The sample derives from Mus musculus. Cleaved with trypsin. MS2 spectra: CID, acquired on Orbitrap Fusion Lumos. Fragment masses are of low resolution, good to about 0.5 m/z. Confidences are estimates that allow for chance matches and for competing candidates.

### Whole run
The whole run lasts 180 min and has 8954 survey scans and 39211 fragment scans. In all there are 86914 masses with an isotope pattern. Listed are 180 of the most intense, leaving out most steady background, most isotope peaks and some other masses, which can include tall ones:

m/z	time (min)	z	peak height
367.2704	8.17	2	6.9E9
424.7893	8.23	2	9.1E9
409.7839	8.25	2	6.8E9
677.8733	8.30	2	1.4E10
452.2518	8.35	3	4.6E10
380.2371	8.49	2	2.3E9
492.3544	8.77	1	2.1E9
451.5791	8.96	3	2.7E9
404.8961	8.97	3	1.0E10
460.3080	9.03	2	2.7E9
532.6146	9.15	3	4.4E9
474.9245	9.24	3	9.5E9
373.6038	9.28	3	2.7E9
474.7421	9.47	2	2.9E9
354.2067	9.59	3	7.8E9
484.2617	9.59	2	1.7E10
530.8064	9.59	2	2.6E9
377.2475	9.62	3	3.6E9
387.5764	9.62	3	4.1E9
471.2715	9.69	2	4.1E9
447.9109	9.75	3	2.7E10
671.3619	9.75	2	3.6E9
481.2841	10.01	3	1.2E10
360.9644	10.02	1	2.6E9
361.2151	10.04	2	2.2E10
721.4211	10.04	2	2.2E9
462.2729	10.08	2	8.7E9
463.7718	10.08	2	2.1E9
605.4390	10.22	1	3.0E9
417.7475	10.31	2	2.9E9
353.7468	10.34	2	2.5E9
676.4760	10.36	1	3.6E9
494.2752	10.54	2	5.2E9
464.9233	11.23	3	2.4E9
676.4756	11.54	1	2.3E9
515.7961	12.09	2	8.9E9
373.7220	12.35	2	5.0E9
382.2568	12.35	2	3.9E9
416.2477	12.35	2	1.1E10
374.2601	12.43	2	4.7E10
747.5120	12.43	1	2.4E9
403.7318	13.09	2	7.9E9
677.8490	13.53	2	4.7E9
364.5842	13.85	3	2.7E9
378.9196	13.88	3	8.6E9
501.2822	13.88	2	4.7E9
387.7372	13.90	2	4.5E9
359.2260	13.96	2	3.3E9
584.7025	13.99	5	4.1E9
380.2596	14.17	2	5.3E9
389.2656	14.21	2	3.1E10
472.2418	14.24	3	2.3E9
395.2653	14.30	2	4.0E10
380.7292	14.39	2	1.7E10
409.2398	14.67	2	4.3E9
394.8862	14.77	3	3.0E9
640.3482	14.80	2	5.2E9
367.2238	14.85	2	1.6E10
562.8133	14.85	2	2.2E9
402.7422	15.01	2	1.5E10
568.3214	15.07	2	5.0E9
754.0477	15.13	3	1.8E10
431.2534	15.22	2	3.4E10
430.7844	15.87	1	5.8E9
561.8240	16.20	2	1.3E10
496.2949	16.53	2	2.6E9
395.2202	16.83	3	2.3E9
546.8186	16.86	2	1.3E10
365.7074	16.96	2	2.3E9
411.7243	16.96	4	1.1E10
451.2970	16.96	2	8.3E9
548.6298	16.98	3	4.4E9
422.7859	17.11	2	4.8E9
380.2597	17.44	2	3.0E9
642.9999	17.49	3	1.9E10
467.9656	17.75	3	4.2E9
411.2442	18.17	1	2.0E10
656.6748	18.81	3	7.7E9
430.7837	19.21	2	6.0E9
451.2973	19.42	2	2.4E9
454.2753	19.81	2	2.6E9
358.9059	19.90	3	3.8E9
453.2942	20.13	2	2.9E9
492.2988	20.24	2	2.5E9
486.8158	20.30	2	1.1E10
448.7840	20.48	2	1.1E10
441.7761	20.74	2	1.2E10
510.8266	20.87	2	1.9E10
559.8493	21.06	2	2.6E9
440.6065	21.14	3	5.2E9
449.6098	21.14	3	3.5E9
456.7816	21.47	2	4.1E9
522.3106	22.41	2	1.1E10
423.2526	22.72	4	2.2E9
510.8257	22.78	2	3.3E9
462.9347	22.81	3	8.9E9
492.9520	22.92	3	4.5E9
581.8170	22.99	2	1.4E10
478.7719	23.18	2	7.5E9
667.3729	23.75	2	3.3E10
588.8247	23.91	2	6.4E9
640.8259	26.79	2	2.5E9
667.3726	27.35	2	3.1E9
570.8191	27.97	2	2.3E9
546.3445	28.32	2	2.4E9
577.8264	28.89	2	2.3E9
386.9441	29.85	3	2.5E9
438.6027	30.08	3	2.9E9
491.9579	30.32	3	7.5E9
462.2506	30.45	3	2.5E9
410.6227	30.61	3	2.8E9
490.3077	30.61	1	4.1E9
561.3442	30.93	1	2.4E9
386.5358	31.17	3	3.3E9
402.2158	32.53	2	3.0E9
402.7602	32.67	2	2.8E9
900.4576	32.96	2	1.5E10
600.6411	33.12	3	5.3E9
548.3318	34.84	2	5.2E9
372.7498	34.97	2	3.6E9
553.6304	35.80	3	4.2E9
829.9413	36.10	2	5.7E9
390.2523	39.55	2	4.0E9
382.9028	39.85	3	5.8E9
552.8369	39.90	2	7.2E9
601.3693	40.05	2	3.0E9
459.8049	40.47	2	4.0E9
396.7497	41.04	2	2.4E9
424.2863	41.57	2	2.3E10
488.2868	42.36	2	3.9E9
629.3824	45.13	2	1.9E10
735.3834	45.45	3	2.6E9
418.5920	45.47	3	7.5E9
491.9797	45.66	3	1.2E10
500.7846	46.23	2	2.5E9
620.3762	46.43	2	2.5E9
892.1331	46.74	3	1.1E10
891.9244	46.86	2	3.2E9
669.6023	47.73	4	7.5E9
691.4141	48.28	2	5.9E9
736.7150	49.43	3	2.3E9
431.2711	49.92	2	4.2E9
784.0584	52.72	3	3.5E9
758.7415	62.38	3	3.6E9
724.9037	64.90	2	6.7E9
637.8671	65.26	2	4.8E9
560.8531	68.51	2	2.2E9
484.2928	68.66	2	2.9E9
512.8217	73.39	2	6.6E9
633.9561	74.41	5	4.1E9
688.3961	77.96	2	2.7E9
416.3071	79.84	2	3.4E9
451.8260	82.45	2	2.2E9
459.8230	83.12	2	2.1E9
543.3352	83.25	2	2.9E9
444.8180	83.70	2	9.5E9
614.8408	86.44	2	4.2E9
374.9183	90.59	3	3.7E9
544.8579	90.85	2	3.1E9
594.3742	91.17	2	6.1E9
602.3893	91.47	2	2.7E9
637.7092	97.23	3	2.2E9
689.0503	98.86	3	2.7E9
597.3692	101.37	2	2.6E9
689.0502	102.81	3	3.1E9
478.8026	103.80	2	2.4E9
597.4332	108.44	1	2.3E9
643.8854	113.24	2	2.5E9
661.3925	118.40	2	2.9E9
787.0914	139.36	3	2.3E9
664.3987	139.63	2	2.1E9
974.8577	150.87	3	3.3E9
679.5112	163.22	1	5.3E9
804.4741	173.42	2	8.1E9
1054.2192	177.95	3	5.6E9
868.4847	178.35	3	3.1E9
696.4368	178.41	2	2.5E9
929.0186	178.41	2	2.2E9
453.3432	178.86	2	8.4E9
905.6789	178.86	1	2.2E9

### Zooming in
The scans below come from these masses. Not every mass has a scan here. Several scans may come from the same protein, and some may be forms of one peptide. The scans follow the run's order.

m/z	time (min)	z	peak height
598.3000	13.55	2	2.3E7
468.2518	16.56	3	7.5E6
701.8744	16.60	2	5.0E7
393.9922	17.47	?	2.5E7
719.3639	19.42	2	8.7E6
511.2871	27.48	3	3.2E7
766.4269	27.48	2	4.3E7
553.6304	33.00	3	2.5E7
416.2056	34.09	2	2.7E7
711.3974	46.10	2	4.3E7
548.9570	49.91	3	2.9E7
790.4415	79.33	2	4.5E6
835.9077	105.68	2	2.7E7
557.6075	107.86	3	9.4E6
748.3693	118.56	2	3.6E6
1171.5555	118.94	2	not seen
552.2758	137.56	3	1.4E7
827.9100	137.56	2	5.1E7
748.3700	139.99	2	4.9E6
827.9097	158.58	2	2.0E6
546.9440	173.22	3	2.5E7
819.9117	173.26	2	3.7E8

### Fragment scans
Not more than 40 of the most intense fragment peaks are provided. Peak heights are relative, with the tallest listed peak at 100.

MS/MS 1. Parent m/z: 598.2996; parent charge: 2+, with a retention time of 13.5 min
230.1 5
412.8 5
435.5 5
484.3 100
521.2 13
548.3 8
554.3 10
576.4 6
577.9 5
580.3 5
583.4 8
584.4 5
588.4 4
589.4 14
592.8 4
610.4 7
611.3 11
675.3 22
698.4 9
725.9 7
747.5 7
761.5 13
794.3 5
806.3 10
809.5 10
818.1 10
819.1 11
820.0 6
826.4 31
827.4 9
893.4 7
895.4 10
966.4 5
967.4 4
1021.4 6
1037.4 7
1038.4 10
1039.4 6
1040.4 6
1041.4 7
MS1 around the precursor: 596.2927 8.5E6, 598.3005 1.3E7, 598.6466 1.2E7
Annotated peaks:
- y4, 521.2
- precursor-H2O^2, 589.4
- b5, 675.3
- y7, 794.3
- b6, 806.3
- b7, 893.4
- y8, 895.4
- b8, 1021.4
Match: (+229.16)-ATGSEMSQR
Conf.: probable

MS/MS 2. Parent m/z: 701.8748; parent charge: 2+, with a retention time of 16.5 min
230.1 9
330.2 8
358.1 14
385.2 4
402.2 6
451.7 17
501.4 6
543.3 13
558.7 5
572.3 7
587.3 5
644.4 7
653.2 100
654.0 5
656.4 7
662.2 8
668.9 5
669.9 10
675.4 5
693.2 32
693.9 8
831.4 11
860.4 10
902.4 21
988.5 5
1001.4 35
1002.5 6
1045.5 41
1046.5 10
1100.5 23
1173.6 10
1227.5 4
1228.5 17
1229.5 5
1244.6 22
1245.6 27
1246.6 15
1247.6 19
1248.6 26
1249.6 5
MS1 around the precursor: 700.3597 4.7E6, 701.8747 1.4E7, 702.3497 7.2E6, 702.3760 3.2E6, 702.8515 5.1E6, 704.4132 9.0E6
Annotated peaks:
- a1, 330.2
- b1, 358.1
- y3-NH3, 385.2
- y3, 402.2
- y4, 501.4
- b3, 543.3
- y5, 572.3
- a4, 675.4
- precursor-H2O^2, 693.2
- b5, 831.4
- y7, 860.4
- b6, 902.4
- y8, 988.5
- b7, 1001.4
- b7 13C, 1002.5
- y9, 1045.5
- y9 13C, 1046.5
- b8, 1100.5
- b9, 1228.5
- b9 13C, 1229.5
Match: (+229.16)-QGQC(+57.02)QAVVQR
Conf.: confident

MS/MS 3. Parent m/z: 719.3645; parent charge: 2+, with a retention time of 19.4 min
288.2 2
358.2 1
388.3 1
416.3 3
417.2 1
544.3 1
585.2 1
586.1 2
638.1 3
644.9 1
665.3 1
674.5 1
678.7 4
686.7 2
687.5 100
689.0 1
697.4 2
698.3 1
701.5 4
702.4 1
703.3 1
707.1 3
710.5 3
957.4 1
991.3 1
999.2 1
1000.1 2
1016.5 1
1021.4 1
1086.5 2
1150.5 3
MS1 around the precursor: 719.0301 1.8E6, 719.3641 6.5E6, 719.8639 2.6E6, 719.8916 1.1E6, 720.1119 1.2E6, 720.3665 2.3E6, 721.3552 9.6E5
Annotated peaks:
- y2, 288.2
- precursor-H2O^2, 710.5
- b7, 1021.4
- b8, 1150.5
Match: (+229.16)-QM(+15.99)TTQGEELR
Conf.: probable

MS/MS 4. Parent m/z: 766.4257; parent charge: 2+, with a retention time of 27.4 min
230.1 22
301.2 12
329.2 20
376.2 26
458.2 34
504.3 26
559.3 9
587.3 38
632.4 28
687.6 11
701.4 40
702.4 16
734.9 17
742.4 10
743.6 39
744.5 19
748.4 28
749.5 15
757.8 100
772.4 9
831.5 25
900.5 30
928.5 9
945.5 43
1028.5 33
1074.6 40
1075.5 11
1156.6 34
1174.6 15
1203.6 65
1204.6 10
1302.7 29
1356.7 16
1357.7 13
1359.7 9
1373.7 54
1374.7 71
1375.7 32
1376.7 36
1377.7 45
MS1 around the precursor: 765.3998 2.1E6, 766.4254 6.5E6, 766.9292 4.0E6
Annotated peaks:
- a1, 301.2
- b1, 329.2
- y1, 376.2
- b2, 458.2
- y2, 504.3
- a3, 559.3
- b3, 587.3
- y3, 632.4
- b4, 701.4
- b4 13C, 702.4
- y4-H2O, 742.4
- precursor-H2O^2, 757.8
- b5, 772.4
- y5, 831.5
- b6, 900.5
- y6-NH3, 928.5
- y6, 945.5
- b7, 1028.5
- y7, 1074.6
- y7 13C, 1075.5
- b8, 1156.6
- y8, 1203.6
- y8 13C, 1204.6
Match: (+229.16)-VEENAQQQK(+229.16)
Conf.: confident

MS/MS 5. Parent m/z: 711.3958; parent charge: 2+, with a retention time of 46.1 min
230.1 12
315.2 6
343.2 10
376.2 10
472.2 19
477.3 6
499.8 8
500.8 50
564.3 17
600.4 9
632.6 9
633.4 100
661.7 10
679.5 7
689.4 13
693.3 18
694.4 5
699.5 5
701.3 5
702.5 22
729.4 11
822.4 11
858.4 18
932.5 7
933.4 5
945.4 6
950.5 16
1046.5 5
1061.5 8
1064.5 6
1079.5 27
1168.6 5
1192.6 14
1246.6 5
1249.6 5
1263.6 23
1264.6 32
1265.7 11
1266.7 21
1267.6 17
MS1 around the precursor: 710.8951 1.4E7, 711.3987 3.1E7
Annotated peaks:
- a1, 315.2
- b1, 343.2
- y1, 376.2
- b2, 472.2
- y2, 477.3
- y3, 564.3
- b3, 600.4
- y4, 693.3
- y4 13C, 694.4
- a4, 701.3
- precursor-H2O^2, 702.5
- b4, 729.4
- y5, 822.4
- b5, 858.4
- y6-H2O, 932.5
- b6, 945.4
- y6, 950.5
- b7, 1046.5
- y7-H2O, 1061.5
- y7, 1079.5
Match: (+229.16)-LEQEESTK(+229.16)
Conf.: confident

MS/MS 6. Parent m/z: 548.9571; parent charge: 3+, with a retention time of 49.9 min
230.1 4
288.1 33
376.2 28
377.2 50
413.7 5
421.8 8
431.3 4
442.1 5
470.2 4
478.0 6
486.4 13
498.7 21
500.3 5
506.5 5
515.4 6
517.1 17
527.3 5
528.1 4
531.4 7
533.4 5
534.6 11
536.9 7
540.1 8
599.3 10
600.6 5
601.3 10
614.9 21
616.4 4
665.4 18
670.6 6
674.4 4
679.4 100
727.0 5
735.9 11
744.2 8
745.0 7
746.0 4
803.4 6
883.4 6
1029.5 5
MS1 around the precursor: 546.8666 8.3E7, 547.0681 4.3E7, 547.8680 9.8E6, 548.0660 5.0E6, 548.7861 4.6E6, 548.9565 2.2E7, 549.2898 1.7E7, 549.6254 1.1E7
Annotated peaks:
- y2, 288.1
- b5^2, 421.8
- b6^2, 486.4
- y8^2, 515.4
- b2, 517.1
- y4-H2O, 527.3
- b3-NH3, 599.3
- b8^2, 614.9
- b3, 616.4
- y5, 674.4
- b9^2, 679.4
- b10^2, 735.9
- y6, 803.4
- y8, 1029.5
Match: (+229.16)-RMVPEEEQELR
Conf.: confident

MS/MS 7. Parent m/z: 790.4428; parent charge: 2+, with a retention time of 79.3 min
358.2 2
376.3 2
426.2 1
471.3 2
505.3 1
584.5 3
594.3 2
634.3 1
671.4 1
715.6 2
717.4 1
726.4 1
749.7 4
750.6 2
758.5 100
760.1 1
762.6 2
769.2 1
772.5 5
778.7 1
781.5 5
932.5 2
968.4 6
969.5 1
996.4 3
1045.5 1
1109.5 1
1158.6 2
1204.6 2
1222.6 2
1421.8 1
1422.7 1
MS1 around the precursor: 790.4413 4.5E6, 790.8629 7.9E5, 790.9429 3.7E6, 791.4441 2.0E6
Annotated peaks:
- y2, 505.3
- b3, 584.5
- y3, 634.3
- b4, 671.4
- y6, 996.4
Match: (+229.16)-QLLSQM(+15.99)EEK(+229.16)
Conf.: probable

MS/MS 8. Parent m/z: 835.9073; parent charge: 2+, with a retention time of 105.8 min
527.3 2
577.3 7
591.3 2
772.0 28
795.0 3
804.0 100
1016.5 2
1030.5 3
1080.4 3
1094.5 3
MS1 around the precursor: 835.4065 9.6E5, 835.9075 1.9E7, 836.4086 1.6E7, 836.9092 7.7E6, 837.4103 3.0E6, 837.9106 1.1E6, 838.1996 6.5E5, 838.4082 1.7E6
Annotated peaks:
- y5, 577.3
- b3, 591.3
- y9, 1080.4
- b7, 1094.5
Match: (+229.16)-M(+15.99)VDM(+15.99)LQDSFPAR
Conf.: possible

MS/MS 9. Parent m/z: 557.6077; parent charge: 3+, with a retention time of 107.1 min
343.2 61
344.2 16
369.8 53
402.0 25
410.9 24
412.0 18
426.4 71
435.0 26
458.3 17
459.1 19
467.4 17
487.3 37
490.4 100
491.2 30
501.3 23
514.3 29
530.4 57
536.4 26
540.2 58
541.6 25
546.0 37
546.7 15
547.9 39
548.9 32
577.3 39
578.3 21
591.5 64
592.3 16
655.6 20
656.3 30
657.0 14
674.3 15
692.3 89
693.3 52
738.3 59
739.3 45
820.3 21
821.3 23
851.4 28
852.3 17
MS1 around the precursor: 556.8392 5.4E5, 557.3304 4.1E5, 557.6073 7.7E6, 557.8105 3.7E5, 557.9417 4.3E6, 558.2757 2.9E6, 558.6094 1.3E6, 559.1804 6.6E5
Annotated peaks:
- y3, 343.2
- y7^2, 410.9
- y8-H2O^2 or b2-H2O, 458.3
- y8^2, 467.4
- b6^2 or y4, 490.4
- b7^2, 547.9
- y5, 577.3
- b8^2, 591.5
- y6-H2O, 674.3
- y6, 692.3
- y6 13C, 693.3
- b4, 738.3
- y7, 820.3
- b5, 851.4
- b5 13C, 852.3
Match: (+229.16)-M(+15.99)VDM(+15.99)LQDSFPAR
Conf.: confident

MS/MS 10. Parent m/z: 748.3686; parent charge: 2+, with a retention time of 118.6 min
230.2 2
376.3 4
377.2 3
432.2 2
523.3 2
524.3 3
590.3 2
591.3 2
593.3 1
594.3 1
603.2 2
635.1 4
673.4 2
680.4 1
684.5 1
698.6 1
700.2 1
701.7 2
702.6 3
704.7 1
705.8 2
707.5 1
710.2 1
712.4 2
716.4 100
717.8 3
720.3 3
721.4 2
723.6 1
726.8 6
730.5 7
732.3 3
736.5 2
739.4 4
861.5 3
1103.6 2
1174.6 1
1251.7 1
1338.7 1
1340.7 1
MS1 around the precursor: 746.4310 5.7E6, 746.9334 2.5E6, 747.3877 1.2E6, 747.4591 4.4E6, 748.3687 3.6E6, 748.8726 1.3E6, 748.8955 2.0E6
Annotated peaks:
- y3-NH3, 376.3
- b3, 603.2
- y5, 635.1
- b4, 732.3
- precursor-H2O^2, 739.4
- b5, 861.5
- b7, 1103.6
Match: (+229.16)-MLEEELEAM(+15.99)R
Conf.: probable

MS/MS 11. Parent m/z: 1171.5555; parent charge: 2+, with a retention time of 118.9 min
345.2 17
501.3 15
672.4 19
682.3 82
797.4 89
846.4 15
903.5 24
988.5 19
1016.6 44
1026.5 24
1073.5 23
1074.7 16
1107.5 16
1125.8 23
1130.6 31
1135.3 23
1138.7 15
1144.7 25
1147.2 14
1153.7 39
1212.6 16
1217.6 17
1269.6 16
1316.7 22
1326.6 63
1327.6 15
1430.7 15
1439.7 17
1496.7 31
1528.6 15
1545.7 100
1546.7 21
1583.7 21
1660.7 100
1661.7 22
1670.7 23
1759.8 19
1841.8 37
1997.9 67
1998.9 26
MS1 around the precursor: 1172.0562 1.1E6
Annotated peaks:
- b1, 345.2
- b3, 501.3
- b5, 672.4
- y6, 682.3
- y7, 797.4
- b7, 846.4
- b8, 903.5
- a9, 988.5
- b9, 1016.6
- y9, 1026.5
- b10, 1073.5
- b10 13C, 1074.7
- y10-H2O, 1107.5
- b11, 1130.6
- y11, 1212.6
- b12, 1217.6
- y12, 1269.6
- b13, 1316.7
- y13, 1326.6
- y13 13C, 1327.6
- b14, 1430.7
- y14, 1439.7
- y15, 1496.7
- b15-NH3, 1528.6
- b15, 1545.7
- b15 13C, 1546.7
- y16, 1583.7
- b16, 1660.7
- b16 13C, 1661.7
- y17, 1670.7
- b17, 1759.8
- y19, 1841.8
- y21, 1997.9
- y21 13C, 1998.9
Match: (+229.16)-N(+0.98)GVGNSSGLGGSVNDDVFSSSR
Conf.: confident

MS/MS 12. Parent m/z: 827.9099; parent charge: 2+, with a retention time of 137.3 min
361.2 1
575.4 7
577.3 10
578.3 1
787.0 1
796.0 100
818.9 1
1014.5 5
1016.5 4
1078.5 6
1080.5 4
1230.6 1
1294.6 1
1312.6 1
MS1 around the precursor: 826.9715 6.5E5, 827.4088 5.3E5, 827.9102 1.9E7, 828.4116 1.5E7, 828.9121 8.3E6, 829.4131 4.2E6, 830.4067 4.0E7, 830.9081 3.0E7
Annotated peaks:
- b1, 361.2
- b3, 575.4
- y5, 577.3
- y5 13C, 578.3
- b7, 1078.5
- y9, 1080.5
- b9, 1312.6
Match: (+229.16)-MVDM(+15.99)LQDSFPAR
Conf.: probable

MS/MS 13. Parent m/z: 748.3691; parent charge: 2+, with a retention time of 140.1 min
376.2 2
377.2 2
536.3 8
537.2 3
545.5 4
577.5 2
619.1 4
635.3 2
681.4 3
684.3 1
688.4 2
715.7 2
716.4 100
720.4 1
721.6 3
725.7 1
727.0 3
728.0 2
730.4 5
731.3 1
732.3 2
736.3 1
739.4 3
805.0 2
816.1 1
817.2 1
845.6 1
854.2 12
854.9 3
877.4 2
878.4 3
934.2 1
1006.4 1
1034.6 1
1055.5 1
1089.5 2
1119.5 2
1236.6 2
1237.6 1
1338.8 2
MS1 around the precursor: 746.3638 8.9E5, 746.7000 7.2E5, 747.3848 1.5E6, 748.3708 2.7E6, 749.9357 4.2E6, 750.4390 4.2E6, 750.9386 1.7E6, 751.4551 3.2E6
Annotated peaks:
- precursor-H2O^2, 739.4
Match: (+229.16)-M(+15.99)LEEELEAMR
Conf.: probable

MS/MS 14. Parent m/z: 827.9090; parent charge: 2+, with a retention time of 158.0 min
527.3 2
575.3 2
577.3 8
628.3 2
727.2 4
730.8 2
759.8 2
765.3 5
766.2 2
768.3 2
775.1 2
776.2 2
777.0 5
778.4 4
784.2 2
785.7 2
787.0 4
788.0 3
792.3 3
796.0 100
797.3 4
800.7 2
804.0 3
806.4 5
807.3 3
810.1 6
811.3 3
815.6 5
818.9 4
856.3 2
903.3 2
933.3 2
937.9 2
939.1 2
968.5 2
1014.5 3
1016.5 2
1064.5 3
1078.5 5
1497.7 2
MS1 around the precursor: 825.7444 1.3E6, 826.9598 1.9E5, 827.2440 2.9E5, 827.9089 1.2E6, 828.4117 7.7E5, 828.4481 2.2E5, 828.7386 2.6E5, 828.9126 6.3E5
Annotated peaks:
- y5, 577.3
- precursor-H2O^2, 818.9
- y9, 1064.5
- b7, 1078.5
Match: (+229.16)-M(+15.99)VDMLQDSFPAR
Conf.: possible
Also possible: (+229.16)-MVDM(+15.99)LQDSFPAR, unlikely
The fragments leave the site open.

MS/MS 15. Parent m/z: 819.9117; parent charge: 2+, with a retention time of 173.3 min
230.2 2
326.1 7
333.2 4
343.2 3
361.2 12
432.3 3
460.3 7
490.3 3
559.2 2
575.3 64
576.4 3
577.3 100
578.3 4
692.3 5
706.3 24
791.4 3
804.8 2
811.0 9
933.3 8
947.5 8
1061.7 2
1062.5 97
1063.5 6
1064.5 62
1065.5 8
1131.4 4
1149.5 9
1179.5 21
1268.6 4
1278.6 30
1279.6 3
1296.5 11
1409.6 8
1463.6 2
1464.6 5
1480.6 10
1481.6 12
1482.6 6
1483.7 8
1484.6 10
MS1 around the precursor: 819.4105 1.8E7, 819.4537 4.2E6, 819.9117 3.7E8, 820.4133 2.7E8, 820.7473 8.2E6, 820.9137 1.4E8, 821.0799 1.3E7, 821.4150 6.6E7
Against scan 12, the neutral mass is about 16.00 Da lighter. The peaks in common include scan 12's b1, b3 and y5. Moved by the same mass: that scan's b7 to 1062.5, b9 to 1296.5, y9 to 1064.5.
Annotated peaks:
- y3-NH3, 326.1
- a1, 333.2
- y3, 343.2
- b1, 361.2
- a2, 432.3
- b2, 460.3
- y4, 490.3
- y5-H2O, 559.2
- b3, 575.3
- b3 13C, 576.4
- y5, 577.3
- y5 13C, 578.3
- y6, 692.3
- b4, 706.3
- a5, 791.4
- precursor-H2O^2, 811.0
- y8, 933.3
- b6, 947.5
- b7, 1062.5
- b7 13C, 1063.5
- y9, 1064.5
- y9 13C, 1065.5
- b8-H2O, 1131.4
- b8, 1149.5
- y10, 1179.5
- a9, 1268.6
- y11, 1278.6
- b9, 1296.5
- b11, 1464.6
Match: (+229.16)-MVDMLQDSFPAR
Conf.: confident

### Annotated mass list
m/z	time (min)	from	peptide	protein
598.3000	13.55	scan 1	(+229.16)-ATGSEMSQR	Dsp
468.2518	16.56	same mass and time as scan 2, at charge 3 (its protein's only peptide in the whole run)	(+229.16)-QGQC(+57.02)QAVVQR	Tcap (rests on one peptide)
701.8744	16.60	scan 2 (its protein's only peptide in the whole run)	(+229.16)-QGQC(+57.02)QAVVQR	Tcap (rests on one peptide)
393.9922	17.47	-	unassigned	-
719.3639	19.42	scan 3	(+229.16)-QM(+15.99)TTQGEELR	Golga4
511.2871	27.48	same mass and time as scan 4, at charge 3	(+229.16)-VEENAQQQK(+229.16)	Dsp
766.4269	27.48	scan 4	(+229.16)-VEENAQQQK(+229.16)	Dsp
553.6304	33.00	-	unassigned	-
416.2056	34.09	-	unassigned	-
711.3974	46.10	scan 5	(+229.16)-LEQEESTK(+229.16)	Golga4
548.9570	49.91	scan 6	(+229.16)-RMVPEEEQELR	Rlbp1
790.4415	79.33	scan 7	(+229.16)-QLLSQM(+15.99)EEK(+229.16)	Golga4
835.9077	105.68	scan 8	(+229.16)-M(+15.99)VDM(+15.99)LQDSFPAR (uncertain)	Rlbp1, if the peptide is right
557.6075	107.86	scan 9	(+229.16)-M(+15.99)VDM(+15.99)LQDSFPAR	Rlbp1
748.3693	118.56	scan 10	(+229.16)-MLEEELEAM(+15.99)R	Dsp
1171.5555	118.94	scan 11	(+229.16)-N(+0.98)GVGNSSGLGGSVNDDVFSSSR	Dsp
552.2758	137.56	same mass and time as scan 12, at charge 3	(+229.16)-MVDM(+15.99)LQDSFPAR	Rlbp1
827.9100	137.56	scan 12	(+229.16)-MVDM(+15.99)LQDSFPAR	Rlbp1
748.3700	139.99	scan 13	(+229.16)-M(+15.99)LEEELEAMR	Dsp
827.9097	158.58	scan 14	(+229.16)-M(+15.99)VDMLQDSFPAR (site uncertain)	Rlbp1
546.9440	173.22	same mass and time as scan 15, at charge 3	(+229.16)-MVDMLQDSFPAR	Rlbp1
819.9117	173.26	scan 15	(+229.16)-MVDMLQDSFPAR	Rlbp1

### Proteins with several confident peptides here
- Scans 1, 4, 10, 11 and 13: 4 peptides of Desmoplakin (Dsp, E9Q557). These scans cover residues 1438-1455, 1605-1614 and 2577-2598 of its 2883 residues.
- Scans 3, 5 and 7: 3 peptides of Golgin subfamily A member 4 (Golga4, Q91VW5). These scans cover residues 413-422, 1668-1676 and 2103-2110 of its 2238 residues.
- Scans 6, 9, 12, 14 and 15: 2 peptides of Retinaldehyde-binding protein 1 (Rlbp1, Q9Z275). These scans cover residues 9-19 and 223-234 of its 317 residues. Scan 8 may belong here too.